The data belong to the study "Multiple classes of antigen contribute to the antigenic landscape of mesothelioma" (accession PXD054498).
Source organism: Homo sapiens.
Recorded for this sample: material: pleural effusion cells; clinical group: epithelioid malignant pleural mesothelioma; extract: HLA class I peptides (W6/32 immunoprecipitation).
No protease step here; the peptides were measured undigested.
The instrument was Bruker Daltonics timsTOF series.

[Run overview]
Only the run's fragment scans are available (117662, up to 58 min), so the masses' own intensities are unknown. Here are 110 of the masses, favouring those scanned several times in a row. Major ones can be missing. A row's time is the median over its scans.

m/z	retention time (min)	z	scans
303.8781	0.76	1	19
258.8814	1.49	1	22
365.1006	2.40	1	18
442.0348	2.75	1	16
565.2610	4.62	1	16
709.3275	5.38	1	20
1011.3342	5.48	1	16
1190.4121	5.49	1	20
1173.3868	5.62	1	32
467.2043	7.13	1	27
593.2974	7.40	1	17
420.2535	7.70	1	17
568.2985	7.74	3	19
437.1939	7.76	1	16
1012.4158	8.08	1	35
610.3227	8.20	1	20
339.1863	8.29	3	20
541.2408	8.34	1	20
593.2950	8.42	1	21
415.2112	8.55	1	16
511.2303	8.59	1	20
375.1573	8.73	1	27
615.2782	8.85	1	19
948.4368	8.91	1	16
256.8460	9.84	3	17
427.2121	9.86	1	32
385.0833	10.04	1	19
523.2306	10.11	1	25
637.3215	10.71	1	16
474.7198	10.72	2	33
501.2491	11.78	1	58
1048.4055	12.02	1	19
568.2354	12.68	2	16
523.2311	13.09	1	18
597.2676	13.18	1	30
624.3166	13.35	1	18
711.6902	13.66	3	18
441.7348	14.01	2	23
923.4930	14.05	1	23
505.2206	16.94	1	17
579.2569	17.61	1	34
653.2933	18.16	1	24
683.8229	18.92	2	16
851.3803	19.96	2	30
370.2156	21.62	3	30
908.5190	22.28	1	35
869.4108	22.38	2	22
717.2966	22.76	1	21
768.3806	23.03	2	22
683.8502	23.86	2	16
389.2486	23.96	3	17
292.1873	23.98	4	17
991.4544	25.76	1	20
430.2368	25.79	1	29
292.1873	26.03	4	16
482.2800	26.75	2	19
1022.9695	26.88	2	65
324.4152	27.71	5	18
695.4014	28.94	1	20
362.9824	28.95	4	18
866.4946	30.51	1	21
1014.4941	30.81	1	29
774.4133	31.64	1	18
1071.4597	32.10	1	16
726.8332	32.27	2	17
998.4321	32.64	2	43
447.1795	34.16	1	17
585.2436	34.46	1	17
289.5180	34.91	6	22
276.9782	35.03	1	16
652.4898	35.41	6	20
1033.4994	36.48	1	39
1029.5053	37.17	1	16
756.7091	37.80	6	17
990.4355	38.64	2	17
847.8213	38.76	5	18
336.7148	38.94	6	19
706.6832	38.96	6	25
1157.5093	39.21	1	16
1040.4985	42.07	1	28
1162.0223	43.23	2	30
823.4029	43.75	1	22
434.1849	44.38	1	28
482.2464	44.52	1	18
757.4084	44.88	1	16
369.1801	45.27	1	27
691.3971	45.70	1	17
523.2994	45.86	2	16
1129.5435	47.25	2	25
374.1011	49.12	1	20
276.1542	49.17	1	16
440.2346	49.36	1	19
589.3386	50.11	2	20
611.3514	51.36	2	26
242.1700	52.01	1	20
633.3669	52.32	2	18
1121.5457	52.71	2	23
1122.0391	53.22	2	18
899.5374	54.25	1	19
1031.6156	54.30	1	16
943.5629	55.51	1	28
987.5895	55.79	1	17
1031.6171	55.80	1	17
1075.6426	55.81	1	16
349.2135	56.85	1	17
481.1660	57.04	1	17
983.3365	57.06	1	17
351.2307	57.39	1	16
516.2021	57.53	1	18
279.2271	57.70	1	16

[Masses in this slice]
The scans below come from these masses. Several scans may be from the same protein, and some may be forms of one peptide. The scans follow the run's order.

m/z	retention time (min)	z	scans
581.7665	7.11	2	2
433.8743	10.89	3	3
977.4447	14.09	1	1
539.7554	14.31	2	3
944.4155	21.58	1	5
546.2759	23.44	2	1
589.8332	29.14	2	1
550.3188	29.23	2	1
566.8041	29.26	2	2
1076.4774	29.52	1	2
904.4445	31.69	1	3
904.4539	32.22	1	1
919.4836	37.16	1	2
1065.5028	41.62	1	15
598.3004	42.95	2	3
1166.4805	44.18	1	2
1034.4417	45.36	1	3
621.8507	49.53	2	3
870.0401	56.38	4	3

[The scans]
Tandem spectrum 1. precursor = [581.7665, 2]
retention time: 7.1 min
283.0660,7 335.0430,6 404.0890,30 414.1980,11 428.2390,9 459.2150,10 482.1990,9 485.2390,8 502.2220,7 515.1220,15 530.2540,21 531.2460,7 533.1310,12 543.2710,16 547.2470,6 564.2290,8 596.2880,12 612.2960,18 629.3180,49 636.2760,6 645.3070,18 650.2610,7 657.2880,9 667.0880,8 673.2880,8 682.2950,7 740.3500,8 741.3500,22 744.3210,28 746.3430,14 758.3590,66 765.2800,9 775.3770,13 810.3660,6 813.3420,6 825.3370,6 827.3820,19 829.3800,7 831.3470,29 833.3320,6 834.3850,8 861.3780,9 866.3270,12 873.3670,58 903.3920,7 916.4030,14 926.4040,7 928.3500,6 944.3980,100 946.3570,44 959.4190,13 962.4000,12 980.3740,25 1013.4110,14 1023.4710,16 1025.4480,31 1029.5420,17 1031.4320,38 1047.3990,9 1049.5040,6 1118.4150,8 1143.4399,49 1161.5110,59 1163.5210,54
Interpreted peaks: y8 834.3850 | b4 485.2390 | b6 657.2880 | b7 744.3210 | b8 873.3670 | b9 944.3980 | b10 1031.4320 | b9-H2O 926.4040 | b10-H2O 1013.4110 | a9 916.4030
Best match: AEQRDGSEASL
Assignment confidence: 0.99
Runners-up: none in contention
From: Laminin subunit gamma-1 (LAMC1, P11047)

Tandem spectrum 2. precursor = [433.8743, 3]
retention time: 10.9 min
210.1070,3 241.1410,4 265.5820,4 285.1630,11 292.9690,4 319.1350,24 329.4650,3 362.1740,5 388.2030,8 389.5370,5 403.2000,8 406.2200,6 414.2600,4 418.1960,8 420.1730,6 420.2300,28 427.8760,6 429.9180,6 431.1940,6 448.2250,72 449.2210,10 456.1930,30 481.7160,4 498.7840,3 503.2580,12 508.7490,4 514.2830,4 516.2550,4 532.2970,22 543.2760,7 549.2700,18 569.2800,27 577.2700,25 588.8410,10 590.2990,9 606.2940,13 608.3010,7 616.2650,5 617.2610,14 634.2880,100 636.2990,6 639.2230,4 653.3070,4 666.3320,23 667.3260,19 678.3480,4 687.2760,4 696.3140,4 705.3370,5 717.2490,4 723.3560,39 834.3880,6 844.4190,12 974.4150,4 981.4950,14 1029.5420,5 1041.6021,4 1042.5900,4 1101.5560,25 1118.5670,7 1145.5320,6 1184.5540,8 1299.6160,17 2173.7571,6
Interpreted peaks: y2 319.1350 | y3 456.1930 | y4 569.2800 | y5 666.3320 | y6 723.3560 | y6++ 362.1740 | b2 285.1630 | b3 448.2250 | b4 577.2700 | b5 634.2880 | b7 844.4190 | b8 981.4950 | b9 1118.5670 | y7-H2O 834.3880 | b3-NH3 431.1940 | b5-H2O 616.2650 | b5-NH3 617.2610 | a3 420.2300 | a4 549.2700 | a5 606.2940 | prec-H2O+++ 427.8760 | prec 1299.6160 | internal-LHH 388.2030 | b3 iso1 449.2210 | y5 iso1 667.3260
Best match: RQYEGPLHHY
Assignment confidence: 0.99
Runners-up: none in contention
From: Nuclear receptor corepressor 1 (NCOR1, O75376)

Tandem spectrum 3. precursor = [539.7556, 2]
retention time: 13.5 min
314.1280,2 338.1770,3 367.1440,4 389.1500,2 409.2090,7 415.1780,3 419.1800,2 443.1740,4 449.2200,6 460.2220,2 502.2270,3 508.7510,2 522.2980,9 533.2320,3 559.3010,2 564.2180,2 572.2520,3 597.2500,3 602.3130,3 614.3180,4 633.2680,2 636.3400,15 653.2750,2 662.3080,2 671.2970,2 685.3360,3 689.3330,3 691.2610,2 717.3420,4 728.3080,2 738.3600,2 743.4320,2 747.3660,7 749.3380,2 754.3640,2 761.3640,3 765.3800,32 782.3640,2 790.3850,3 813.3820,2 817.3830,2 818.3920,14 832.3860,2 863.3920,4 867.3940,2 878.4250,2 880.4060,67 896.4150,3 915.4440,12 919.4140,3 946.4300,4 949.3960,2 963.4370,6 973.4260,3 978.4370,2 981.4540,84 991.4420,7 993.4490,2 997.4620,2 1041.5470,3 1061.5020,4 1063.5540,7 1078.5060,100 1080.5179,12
Interpreted peaks: y2 338.1770 | y4 522.2980 | y5 636.3400 | y6 765.3800 | y7 880.4060 | y8 981.4540 | b3 314.1280 | b4 443.1740 | b8++ 449.2200 | y6-H2O 747.3660 | y8-H2O 963.4370 | b6-NH3 653.2750 | a4 415.1780 | prec 1078.5060
Best match: PTDENLARY
Assignment confidence: 0.99
Runners-up: none in contention
From: Lysine-specific demethylase 7A (KDM7A, Q6ZMT4)

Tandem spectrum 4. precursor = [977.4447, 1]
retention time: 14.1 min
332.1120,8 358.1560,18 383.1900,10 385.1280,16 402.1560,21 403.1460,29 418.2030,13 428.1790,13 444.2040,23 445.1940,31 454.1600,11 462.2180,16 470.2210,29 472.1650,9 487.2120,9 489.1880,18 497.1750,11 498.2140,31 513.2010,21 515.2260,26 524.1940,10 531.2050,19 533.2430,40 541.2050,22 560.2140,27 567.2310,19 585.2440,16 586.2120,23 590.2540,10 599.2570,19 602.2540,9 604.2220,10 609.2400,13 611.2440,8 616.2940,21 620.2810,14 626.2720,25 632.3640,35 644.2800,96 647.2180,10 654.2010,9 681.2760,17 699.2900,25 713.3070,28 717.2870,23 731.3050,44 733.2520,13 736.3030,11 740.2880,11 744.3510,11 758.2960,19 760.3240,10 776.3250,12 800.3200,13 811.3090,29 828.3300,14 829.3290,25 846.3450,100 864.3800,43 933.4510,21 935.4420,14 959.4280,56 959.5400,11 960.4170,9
Interpreted peaks: y4 462.2180 | y5 533.2430 | y6 620.2810 | y8 864.3800 | b3 358.1560 | b4 445.1940 | b6 644.2800 | b7 731.3050 | b8 846.3450 | y4-H2O 444.2040 | y5-H2O 515.2260 | y6-H2O 602.2540 | y7-H2O 717.2870 | b5-H2O 498.2140 | b6-H2O 626.2720 | b7-H2O 713.3070 | b8-H2O 828.3300 | b8-NH3 829.3290 | a6 616.2940 | prec-H2O 959.4280 | prec-NH3 960.4170 | internal-DSAQ 402.1560 | internal-EDSA 403.1460
Best match: IEDSAQSDL
Assignment confidence: 0.99
Runners-up: none in contention
From: Gamma-interferon-inducible protein 16 (IFI16, Q16666)

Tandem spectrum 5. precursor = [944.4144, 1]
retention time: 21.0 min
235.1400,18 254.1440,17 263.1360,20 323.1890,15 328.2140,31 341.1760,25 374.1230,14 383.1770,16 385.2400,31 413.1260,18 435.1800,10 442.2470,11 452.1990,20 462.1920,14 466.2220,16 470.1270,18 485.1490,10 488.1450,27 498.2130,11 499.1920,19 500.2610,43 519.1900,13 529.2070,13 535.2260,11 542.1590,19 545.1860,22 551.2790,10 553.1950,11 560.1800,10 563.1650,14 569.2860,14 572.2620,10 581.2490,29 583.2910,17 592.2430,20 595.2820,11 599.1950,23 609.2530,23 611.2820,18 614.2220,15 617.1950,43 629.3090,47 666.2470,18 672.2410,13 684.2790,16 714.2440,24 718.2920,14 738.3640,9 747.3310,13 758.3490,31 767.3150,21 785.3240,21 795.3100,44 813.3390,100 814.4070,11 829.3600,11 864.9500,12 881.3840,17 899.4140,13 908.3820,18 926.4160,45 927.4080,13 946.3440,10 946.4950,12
Interpreted peaks: y3 328.2140 | y4 385.2400 | y5 500.2610 | y6 629.3090 | y7 758.3490 | b5 560.1800 | b6 617.1950 | b7 714.2440 | b8 813.3390 | y6-H2O 611.2820 | b5-H2O 542.1590 | b6-H2O 599.1950 | b8-H2O 795.3100 | a8 785.3240 | prec-H2O 926.4160 | prec-NH3 927.4080 | internal-GPV 254.1440
Best match: GEEEDGPVL
Assignment confidence: 0.99
Runners-up: none in contention
From: ADP-ribosylation factor-like protein 6-interacting protein 4 (ARL6IP4, Q66PJ3)

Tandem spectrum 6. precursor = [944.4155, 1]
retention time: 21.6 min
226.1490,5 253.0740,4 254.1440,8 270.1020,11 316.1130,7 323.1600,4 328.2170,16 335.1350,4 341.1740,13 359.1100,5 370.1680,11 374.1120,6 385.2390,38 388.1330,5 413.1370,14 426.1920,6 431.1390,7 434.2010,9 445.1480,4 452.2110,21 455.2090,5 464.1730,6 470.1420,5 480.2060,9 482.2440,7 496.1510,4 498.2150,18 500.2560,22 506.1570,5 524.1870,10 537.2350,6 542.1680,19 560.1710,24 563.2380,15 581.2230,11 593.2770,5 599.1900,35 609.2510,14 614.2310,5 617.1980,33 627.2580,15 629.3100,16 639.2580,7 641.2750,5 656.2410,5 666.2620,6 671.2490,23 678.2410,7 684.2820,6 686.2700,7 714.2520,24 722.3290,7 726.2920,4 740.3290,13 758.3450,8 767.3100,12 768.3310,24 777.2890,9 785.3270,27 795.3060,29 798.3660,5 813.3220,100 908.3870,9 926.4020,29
The same precursor as scan 5. Recurring here: that scan's b6, b7, b8, y3, y4, y5, y6 and y7.
Interpreted peaks: y3 328.2170 | y4 385.2390 | y5 500.2560 | y6 629.3100 | y7 758.3450 | b3 316.1130 | b4 445.1480 | b5 560.1710 | b6 617.1980 | b7 714.2520 | b8 813.3220 | y5-H2O 482.2440 | y7-H2O 740.3290 | b5-H2O 542.1680 | b6-H2O 599.1900 | b8-H2O 795.3060 | a8 785.3270 | prec-H2O 926.4020 | internal-GPV 254.1440 | internal-DGP 270.1020 | internal-EED 374.1120 | internal-EEE 388.1330 | internal-EEDG 431.1390
Best match: GEEEDGPVL
Assignment confidence: 0.99
Runners-up: none in contention
From: ADP-ribosylation factor-like protein 6-interacting protein 4 (ARL6IP4, Q66PJ3)

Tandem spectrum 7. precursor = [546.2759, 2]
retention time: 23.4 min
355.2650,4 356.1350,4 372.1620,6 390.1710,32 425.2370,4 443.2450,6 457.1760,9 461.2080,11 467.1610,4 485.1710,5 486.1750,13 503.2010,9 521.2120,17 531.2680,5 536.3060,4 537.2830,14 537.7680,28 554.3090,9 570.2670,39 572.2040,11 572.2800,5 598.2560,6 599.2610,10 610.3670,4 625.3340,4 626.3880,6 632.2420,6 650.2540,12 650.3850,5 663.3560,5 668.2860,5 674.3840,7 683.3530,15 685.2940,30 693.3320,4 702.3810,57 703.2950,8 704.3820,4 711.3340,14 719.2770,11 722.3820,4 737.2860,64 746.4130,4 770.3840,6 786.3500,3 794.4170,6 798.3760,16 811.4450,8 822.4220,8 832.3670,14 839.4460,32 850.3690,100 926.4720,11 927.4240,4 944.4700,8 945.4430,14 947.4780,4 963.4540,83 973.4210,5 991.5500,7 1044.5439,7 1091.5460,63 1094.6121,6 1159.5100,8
Interpreted peaks: y3 390.1710 | y4 521.2120 | y5 650.2540 | y6 737.2860 | y7 850.3690 | y8 963.4540 | b3 355.2650 | b6 702.3810 | b7 839.4460 | b8 926.4720 | y3-H2O 372.1620 | y4-H2O 503.2010 | y5-H2O 632.2420 | y6-H2O 719.2770 | y7-H2O 832.3670 | y8-H2O 945.4430 | b5-NH3 554.3090 | b7-NH3 822.4220 | a6 674.3840 | a7 811.4450 | prec-NH3++ 537.7680 | prec 1091.5460 | internal-MHS 356.1350 | internal-LISE 443.2450 | internal-ISEM 461.2080 | internal-SEMH 485.1710
Best match: KLISEMHSF
Assignment confidence: 0.99
Runners-up: none in contention
From: Gamma-interferon-inducible protein 16 (IFI16, Q16666)

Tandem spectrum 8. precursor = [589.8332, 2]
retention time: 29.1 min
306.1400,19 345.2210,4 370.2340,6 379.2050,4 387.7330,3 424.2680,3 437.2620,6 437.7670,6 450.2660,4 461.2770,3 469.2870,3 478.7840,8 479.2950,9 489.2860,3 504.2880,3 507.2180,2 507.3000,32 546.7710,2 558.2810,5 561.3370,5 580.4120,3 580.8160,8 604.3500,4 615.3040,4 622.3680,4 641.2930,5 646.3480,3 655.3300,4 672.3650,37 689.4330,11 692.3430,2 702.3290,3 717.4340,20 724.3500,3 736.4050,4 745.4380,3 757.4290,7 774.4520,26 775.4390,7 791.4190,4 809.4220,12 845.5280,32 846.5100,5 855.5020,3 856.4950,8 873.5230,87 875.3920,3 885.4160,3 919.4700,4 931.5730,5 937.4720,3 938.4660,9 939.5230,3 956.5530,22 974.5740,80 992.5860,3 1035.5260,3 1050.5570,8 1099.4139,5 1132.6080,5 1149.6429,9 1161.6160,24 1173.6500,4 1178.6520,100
Interpreted peaks: y2 306.1400 | y6 672.3650 | y7 809.4220 | y8 937.4720 | y9 1050.5570 | b3 370.2340 | b4 507.3000 | b5 604.3500 | b6 717.4340 | b7 774.4520 | b7++ 387.7330 | b8 873.5230 | b8++ 437.2620 | b9 974.5740 | y7-H2O 791.4190 | y8-H2O 919.4700 | b4-H2O 489.2860 | b7-NH3 757.4290 | b8-H2O 855.5020 | b8-NH3 856.4950 | b9-H2O 956.5530 | b9-H2O++ 478.7840 | a6 689.4330 | a8 845.5280 | prec-H2O++ 580.8160 | prec 1178.6520 | internal-LQH 379.2050
Best match: KLQHPLGVTW
Assignment confidence: 0.99
Runners-up: none in contention
From: NHL repeat-containing protein 2 (NHLRC2, Q8NBF2)

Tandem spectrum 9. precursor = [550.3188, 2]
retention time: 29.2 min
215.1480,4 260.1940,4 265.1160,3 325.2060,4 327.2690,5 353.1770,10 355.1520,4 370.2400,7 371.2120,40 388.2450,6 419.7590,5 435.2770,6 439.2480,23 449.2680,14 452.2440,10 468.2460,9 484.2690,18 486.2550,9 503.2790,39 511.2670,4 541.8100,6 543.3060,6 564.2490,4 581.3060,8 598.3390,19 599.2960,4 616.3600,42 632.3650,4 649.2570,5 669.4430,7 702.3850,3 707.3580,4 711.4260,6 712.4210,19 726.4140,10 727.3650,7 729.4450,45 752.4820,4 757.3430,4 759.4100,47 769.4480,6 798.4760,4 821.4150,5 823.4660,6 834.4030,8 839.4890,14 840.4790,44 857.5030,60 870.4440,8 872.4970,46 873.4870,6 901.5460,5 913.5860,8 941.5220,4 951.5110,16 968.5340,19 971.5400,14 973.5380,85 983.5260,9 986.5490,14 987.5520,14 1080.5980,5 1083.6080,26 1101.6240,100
Interpreted peaks: y2 260.1940 | y3 388.2450 | y4 503.2790 | y5 616.3600 | y6 729.4450 | y7 857.5030 | y8 986.5490 | b4 484.2690 | b8 968.5340 | y3-H2O 370.2400 | y4-NH3 486.2550 | y5-H2O 598.3390 | y6-H2O 711.4260 | y6-NH3 712.4210 | y7-H2O 839.4890 | y7-NH3 840.4790 | b3-H2O 353.1770 | b8-NH3 951.5110 | prec-NH3++ 541.8100 | y8 iso1 987.5520
Best match: LEQLIDQKL
Assignment confidence: 0.99
Runners-up: none in contention
From: Laminin subunit gamma-1 (LAMC1, P11047)

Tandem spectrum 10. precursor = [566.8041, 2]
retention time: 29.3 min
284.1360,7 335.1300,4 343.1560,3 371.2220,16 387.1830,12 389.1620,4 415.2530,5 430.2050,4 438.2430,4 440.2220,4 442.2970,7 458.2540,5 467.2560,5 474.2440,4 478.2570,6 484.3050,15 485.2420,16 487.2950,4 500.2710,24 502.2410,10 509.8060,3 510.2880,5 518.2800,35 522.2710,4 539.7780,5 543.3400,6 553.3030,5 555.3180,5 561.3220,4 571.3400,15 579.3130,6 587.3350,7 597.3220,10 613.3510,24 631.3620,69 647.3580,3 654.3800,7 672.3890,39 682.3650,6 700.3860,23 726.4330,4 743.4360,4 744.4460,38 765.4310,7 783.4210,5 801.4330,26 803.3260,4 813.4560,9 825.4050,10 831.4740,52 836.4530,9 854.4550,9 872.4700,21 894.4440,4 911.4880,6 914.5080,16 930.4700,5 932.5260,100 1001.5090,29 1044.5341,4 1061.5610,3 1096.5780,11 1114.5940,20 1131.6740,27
Interpreted peaks: y4 518.2800 | y5 631.3620 | y6 744.4460 | y7 831.4740 | y8 932.5260 | y9 1061.5610 | b4 389.1620 | b5 502.2410 | b7 743.4360 | b8 872.4700 | b9 1001.5090 | y4-H2O 500.2710 | y5-H2O 613.3510 | y6-H2O 726.4330 | y7-H2O 813.4560 | y8-H2O 914.5080 | y8-NH3++ 458.2540 | y9-NH3 1044.5341 | y9-H2O++ 522.2710 | b6-H2O 597.3220 | b8-H2O 854.4550 | internal-LKE 371.2220 | internal-KEE 387.1830 | internal-TSLL 415.2530 | internal-SLLK 442.2970 | internal-LLKE 484.3050
Best match: AETSLLKEEL
Assignment confidence: 0.99
Runners-up: none in contention
From: Methylenetetrahydrofolate reductase (NADPH) (MTHFR, P42898)

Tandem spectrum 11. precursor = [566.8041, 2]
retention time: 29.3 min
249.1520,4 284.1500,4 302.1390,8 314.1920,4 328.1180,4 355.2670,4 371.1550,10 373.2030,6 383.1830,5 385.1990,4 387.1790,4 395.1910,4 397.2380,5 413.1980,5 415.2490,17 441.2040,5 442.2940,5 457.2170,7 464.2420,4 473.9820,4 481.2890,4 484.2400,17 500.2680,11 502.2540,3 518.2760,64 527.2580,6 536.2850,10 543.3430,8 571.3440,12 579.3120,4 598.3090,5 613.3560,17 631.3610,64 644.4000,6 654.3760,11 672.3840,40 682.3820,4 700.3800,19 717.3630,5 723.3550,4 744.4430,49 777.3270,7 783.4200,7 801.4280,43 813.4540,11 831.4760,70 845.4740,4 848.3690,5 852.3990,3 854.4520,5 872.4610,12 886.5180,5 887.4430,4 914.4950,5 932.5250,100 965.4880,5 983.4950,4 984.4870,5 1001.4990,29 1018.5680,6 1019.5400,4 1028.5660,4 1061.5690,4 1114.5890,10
The same precursor as scan 10 and at about the same time. The peaks in common include scan 10's b8, b9, y4, y5, y6, y7, y8 and y9.
Interpreted peaks: y4 518.2760 | y5 631.3610 | y6 744.4430 | y7 831.4760 | y8 932.5250 | y9 1061.5690 | b3 302.1390 | b5 502.2540 | b8 872.4610 | b9 1001.4990 | y4-H2O 500.2680 | y5-H2O 613.3560 | y7-H2O 813.4540 | y8-H2O 914.4950 | b4-H2O 371.1550 | b5-H2O 484.2400 | b8-H2O 854.4520 | b9-H2O 983.4950 | b9-NH3 984.4870 | internal-LLK 355.2670 | internal-KEE 387.1790 | internal-TSLL 415.2490 | internal-SLLK 442.2940
Best match: AETSLLKEEL
Assignment confidence: 0.99
Runners-up: none in contention
From: Methylenetetrahydrofolate reductase (NADPH) (MTHFR, P42898)

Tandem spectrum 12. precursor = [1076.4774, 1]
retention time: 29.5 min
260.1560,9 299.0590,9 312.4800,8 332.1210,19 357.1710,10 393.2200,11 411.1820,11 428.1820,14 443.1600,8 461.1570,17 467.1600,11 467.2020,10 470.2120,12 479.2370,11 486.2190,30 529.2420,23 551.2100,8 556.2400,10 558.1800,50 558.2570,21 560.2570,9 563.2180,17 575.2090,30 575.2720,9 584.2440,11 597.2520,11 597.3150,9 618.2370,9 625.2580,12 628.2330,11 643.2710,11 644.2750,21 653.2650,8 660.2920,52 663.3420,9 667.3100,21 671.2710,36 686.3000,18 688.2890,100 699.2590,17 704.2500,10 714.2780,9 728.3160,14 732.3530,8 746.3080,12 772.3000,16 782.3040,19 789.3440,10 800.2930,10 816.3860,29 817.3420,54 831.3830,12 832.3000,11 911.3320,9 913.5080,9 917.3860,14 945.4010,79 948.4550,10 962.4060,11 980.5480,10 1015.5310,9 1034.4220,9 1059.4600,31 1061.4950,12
Interpreted peaks: y2 260.1560 | y7 816.3860 | b3 332.1210 | b4 461.1570 | b5 575.2090 | b6 688.2890 | b7 817.3420 | b8 945.4010 | y6-NH3 728.3160 | b4-H2O 443.1600 | b5-NH3 558.1800 | b6-NH3 671.2710 | b7-NH3 800.2930 | a6 660.2920 | a7 789.3440 | a8 917.3860 | prec-NH3 1059.4600 | internal-ENL 357.1710 | internal-ENLE 486.2190
Best match: MEAENLEQL
Assignment confidence: 0.99
Runners-up: none in contention
From: Laminin subunit gamma-1 (LAMC1, P11047)

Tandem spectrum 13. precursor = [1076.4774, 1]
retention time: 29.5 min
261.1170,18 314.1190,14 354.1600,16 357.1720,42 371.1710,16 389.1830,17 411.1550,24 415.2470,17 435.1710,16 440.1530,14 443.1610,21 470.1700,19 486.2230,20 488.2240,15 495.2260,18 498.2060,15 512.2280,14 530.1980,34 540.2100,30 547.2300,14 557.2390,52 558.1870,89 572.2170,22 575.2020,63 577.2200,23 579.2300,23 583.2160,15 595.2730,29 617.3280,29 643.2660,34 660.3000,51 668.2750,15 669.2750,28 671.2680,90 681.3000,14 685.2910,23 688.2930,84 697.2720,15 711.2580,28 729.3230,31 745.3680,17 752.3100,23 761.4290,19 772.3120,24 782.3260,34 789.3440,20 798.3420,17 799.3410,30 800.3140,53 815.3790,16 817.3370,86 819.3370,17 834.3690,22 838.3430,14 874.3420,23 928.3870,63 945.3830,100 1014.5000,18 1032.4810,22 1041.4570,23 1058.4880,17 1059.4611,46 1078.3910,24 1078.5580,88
The same precursor as scan 12 and at about the same time. The peaks in common include scan 12's b5, b6, b7 and b8.
Interpreted peaks: y6 745.3680 | b5 575.2020 | b6 688.2930 | b7 817.3370 | b8 945.3830 | b4-H2O 443.1610 | b5-NH3 558.1870 | b6-NH3 671.2680 | b7-NH3 800.3140 | a6 660.3000 | a7 789.3440 | prec-H2O 1058.4880 | prec-NH3 1059.4611 | internal-ENL 357.1720 | internal-ENLE 486.2230
Best match: MEAENLEQL
Assignment confidence: 0.99
Runners-up: none in contention
From: Laminin subunit gamma-1 (LAMC1, P11047)

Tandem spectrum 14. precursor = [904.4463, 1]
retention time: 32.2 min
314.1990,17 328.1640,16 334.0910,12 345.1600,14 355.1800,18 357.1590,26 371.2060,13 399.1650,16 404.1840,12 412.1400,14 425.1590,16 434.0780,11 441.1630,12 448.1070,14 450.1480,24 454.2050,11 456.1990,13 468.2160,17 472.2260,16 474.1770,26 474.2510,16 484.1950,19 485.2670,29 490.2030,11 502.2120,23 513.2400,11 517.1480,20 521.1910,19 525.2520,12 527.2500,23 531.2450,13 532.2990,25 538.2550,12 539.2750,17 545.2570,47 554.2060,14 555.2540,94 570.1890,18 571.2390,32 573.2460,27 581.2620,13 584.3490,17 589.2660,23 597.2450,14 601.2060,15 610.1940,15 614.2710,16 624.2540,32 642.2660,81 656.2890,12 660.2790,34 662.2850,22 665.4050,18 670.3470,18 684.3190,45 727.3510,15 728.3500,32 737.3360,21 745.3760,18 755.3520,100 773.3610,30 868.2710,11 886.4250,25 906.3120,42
Interpreted peaks: y5 532.2990 | b5 502.2120 | b6 573.2460 | b7 660.2790 | b8 773.3610 | b5-H2O 484.1950 | b7-H2O 642.2660 | b8-H2O 755.3520 | a6 545.2570 | a8 745.3760
Best match: SEGVEASIL
Assignment confidence: 0.90
Runners-up: none in contention
From: Phosphatidylinositol N-acetylglucosaminyltransferase subunit Q (PIGQ, Q9BRB3)

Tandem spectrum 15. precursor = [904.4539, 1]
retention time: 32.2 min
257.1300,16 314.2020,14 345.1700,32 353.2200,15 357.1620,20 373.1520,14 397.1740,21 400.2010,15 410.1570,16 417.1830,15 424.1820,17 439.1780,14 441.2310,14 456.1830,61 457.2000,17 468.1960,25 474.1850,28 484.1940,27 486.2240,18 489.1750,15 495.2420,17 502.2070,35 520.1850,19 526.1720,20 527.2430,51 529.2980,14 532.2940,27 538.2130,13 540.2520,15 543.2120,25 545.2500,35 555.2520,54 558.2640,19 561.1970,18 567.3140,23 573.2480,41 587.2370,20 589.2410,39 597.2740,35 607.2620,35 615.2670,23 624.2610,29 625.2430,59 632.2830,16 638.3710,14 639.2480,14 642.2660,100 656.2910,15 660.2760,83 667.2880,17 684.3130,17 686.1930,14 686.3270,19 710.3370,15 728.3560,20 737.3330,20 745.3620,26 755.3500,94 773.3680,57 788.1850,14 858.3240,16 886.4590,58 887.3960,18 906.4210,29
Same precursor as scan 14 and at about the same time. Shared peaks include that scan's b5, b6, b7, b8 and y5.
Interpreted peaks: y5 532.2940 | b5 502.2070 | b6 573.2480 | b7 660.2760 | b8 773.3680 | y3-H2O 314.2020 | b5-H2O 484.1940 | b6-H2O 555.2520 | b7-H2O 642.2660 | b8-H2O 755.3500 | a6 545.2500 | a7 632.2830 | a8 745.3620 | prec-H2O 886.4590
Best match: SEGVEASIL
Assignment confidence: 0.95
Runners-up: none in contention
From: Phosphatidylinositol N-acetylglucosaminyltransferase subunit Q (PIGQ, Q9BRB3)

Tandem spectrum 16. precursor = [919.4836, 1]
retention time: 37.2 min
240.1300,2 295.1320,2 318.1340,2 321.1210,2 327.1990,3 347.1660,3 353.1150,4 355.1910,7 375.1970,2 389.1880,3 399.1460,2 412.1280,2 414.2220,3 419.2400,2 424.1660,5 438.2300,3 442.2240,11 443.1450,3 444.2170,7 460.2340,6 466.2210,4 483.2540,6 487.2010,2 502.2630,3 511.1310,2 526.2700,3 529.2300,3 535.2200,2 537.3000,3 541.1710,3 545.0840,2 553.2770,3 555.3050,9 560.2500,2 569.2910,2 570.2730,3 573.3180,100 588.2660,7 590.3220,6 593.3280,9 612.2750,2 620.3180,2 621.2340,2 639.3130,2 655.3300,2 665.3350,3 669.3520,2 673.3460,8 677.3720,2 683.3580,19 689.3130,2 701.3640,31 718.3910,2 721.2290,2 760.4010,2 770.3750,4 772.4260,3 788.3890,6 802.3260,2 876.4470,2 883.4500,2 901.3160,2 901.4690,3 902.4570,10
Interpreted peaks: y6 573.3180 | y8 772.4260 | b3 347.1660 | b4 444.2170 | b6 588.2660 | b7 701.3640 | b8 788.3890 | y6-H2O 555.3050 | b6-H2O 570.2730 | b7-H2O 683.3580 | b8-H2O 770.3750 | a8 760.4010 | prec-H2O 901.4690 | prec-NH3 902.4570 | internal-PSGL 355.1910 | internal-PSGLS 442.2240
Best match: FAQPSGLSL
Assignment confidence: 0.98
Runners-up: none in contention
From: NHL repeat-containing protein 2 (NHLRC2, Q8NBF2)

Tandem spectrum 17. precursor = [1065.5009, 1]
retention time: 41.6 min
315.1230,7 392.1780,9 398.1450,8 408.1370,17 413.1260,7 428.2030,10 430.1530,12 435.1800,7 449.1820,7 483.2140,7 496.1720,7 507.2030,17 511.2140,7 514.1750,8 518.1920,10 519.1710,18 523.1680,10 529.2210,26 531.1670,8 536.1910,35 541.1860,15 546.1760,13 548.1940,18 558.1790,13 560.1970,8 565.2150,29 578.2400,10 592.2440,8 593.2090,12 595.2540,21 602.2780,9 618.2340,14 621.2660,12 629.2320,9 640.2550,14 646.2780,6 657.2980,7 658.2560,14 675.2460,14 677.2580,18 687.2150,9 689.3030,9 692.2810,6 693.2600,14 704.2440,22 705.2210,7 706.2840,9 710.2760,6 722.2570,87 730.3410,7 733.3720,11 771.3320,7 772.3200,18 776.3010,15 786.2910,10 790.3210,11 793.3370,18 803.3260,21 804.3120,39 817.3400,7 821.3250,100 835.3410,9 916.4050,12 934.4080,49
Interpreted peaks: b4 430.1530 | b5 593.2090 | b6 722.2570 | b7 821.3250 | b8 934.4080 | y6-H2O 733.3720 | b4-NH3 413.1260 | b6-H2O 704.2440 | b8-H2O 916.4050 | a5 565.2150 | a7 793.3370 | internal-YEV 392.1780 | internal-DYE 408.1370 | internal-DYEV 507.2030 | internal-EQDY 536.1910
Best match: GEQDYEVLL
Assignment confidence: 0.99
Runners-up: none in contention
From: DNA repair protein XRCC1 (XRCC1, P18887)

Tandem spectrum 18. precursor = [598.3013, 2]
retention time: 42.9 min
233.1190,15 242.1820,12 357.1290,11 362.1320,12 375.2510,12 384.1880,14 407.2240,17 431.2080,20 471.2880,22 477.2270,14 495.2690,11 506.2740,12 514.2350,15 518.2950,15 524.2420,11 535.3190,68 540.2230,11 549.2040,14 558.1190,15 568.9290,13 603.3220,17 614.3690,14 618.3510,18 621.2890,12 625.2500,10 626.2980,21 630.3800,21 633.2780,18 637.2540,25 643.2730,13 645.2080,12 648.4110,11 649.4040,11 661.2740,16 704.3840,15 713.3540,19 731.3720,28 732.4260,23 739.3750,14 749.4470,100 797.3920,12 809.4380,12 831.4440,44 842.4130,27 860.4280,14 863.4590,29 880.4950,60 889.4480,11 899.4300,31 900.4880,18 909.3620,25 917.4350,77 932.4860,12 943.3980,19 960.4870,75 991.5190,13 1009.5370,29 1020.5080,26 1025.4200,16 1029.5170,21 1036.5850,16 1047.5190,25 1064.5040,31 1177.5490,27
Interpreted peaks: y3 407.2240 | y4 535.3190 | y5 648.4110 | y6 749.4470 | y7 880.4950 | y8 1009.5370 | b6 661.2740 | b8 917.4350 | b9 1064.5040 | y4-NH3 518.2950 | y6-NH3 732.4260 | y7-NH3 863.4590 | y8-H2O 991.5190 | b6-H2O 643.2730 | b8-H2O 899.4300 | b9-NH3++ 524.2420 | a8 889.4480 | internal-LK 242.1820 | internal-EMT 362.1320 | internal-TLKQ 471.2880
Best match: GEEMTLKQFL
Assignment confidence: 0.99
Runners-up: none in contention
From: Ubiquitin-like modifier-activating enzyme 1 (UBA1, P22314)

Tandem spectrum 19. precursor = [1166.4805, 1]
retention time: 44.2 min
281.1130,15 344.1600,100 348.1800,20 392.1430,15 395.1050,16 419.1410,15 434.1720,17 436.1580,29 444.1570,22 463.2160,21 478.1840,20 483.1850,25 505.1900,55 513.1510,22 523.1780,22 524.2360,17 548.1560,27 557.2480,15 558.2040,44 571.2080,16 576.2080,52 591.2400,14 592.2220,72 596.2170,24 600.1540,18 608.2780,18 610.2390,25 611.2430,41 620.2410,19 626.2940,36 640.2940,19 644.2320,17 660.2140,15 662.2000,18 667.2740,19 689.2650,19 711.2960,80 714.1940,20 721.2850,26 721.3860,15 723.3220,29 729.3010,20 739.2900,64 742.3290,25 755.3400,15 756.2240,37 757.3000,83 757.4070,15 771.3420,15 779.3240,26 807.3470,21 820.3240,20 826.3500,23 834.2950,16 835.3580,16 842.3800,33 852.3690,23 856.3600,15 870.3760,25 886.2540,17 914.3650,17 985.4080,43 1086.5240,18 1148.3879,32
Interpreted peaks: y4 557.2480 | y6 807.3470 | b5 610.2390 | b6 757.3000 | b7 870.3760 | b8 985.4080 | y5-H2O 626.2940 | b4-H2O 505.1900 | b5-H2O 592.2220 | b6-H2O 739.2900 | b7-H2O 852.3690 | a6 729.3010 | a7 842.3800 | internal-SFLD 463.2160
Best match: ETEYSFLDY
Assignment confidence: 0.99
Runners-up: none in contention
From: Copine-1 (CPNE1, Q99829)

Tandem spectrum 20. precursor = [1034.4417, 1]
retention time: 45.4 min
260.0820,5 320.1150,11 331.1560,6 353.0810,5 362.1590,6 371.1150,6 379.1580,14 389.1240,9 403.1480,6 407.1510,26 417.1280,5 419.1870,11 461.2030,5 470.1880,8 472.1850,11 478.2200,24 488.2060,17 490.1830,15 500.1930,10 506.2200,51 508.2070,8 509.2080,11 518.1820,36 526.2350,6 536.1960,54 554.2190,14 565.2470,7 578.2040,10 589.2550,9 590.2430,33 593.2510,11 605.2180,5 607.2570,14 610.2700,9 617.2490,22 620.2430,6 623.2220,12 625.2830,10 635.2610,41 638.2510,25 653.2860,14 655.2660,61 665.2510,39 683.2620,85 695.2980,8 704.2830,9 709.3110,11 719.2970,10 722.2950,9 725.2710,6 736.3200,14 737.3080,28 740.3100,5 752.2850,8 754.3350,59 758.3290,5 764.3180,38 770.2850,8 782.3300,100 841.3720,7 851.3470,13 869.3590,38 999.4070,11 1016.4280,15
Interpreted peaks: y7 758.3290 | b5 536.1960 | b6 683.2620 | b7 782.3300 | b8 869.3590 | y6-H2O 653.2860 | b5-H2O 518.1820 | b6-H2O 665.2510 | b7-H2O 764.3180 | b8-H2O 851.3470 | a5 508.2070 | a6 655.2660 | a7 754.3350 | a8 841.3720 | prec-H2O 1016.4280 | internal-SGD 260.0820 | internal-ESGD 389.1240 | internal-SGDF 407.1510 | internal-GDFV 419.1870
Best match: FESGDFVSF
Assignment confidence: 0.95
Runners-up: none in contention
From: Ubiquitin-like modifier-activating enzyme 1 (UBA1, P22314)

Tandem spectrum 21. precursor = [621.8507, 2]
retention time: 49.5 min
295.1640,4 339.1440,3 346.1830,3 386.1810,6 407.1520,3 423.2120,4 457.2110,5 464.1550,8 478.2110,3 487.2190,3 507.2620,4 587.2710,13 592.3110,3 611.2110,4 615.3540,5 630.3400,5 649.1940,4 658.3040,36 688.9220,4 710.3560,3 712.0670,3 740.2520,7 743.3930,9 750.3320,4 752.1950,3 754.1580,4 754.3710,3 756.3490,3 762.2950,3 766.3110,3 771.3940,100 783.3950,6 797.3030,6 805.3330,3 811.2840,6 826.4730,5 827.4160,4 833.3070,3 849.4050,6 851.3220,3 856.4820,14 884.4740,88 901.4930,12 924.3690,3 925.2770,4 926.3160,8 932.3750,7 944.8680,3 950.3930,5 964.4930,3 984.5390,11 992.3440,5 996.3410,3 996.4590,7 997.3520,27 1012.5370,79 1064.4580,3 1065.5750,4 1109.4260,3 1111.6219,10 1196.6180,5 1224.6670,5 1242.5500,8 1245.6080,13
Interpreted peaks: y8 856.4820 | b5 587.2710 | b6 658.3040 | b7 771.3940 | b8 884.4740 | b9 1012.5370 | b10 1111.6219 | b7-NH3 754.3710 | a7 743.3930 | a9 984.5390
Best match: RETAEALLQVL
Assignment confidence: 0.99
Runners-up: none in contention
From: Methylenetetrahydrofolate reductase (NADPH) (MTHFR, P42898)

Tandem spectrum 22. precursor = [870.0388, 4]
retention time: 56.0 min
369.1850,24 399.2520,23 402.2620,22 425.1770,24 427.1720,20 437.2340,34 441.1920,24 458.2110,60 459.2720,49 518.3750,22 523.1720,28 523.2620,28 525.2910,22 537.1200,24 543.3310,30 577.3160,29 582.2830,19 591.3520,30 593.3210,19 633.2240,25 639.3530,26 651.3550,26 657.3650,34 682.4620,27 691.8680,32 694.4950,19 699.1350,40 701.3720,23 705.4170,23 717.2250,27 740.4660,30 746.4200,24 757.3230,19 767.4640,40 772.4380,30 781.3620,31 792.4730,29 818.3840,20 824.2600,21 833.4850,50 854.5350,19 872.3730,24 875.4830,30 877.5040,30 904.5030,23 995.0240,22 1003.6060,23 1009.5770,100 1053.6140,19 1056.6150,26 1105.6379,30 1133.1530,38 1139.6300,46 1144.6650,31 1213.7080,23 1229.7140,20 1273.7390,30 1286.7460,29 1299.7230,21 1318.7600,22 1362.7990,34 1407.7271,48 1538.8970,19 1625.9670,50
Interpreted peaks: none made
Best match: none found

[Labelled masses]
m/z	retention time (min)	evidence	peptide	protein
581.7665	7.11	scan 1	AEQRDGSEASL	LAMC1
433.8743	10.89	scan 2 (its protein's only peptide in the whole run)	RQYEGPLHHY	NCOR1 (rests on one peptide)
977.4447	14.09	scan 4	IEDSAQSDL	IFI16
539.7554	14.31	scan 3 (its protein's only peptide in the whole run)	PTDENLARY	KDM7A (rests on one peptide)
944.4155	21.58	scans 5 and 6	GEEEDGPVL	ARL6IP4
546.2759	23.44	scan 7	KLISEMHSF	IFI16
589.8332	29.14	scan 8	KLQHPLGVTW	NHLRC2
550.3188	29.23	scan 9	LEQLIDQKL	LAMC1
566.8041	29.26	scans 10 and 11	AETSLLKEEL	MTHFR
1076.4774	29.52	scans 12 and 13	MEAENLEQL	LAMC1
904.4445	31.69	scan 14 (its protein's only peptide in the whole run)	SEGVEASIL	PIGQ (rests on one peptide)
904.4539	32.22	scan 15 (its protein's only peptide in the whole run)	SEGVEASIL	PIGQ (rests on one peptide)
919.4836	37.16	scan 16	FAQPSGLSL	NHLRC2
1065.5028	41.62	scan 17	GEQDYEVLL	XRCC1
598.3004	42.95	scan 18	GEEMTLKQFL	UBA1
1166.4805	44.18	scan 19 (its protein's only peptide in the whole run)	ETEYSFLDY	CPNE1 (rests on one peptide)
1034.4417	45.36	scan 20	FESGDFVSF	UBA1
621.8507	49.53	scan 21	RETAEALLQVL	MTHFR
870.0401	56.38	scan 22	unknown	-

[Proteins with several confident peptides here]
- Scans 1, 9, 12 and 13: 3 peptides of Laminin subunit gamma-1 (LAMC1, P11047). These scans cover residues 528-538 and 1291-1304 of its 1609 residues.
- Scans 4 and 7: 2 peptides of Gamma-interferon-inducible protein 16 (IFI16, Q16666). These scans cover residues 377-385 and 569-577 of its 785 residues.
- Scans 8 and 16: 2 peptides of NHL repeat-containing protein 2 (NHLRC2, Q8NBF2). These scans cover residues 409-417 and 473-482 of its 726 residues.
- Scans 10, 11 and 21: 2 peptides of Methylenetetrahydrofolate reductase (NADPH) (MTHFR, P42898). These scans cover residues 462-471 and 519-529 of its 656 residues.
- Scans 18 and 20: 2 peptides of Ubiquitin-like modifier-activating enzyme 1 (UBA1, P22314). These scans cover residues 242-250 and 967-976 of its 1058 residues.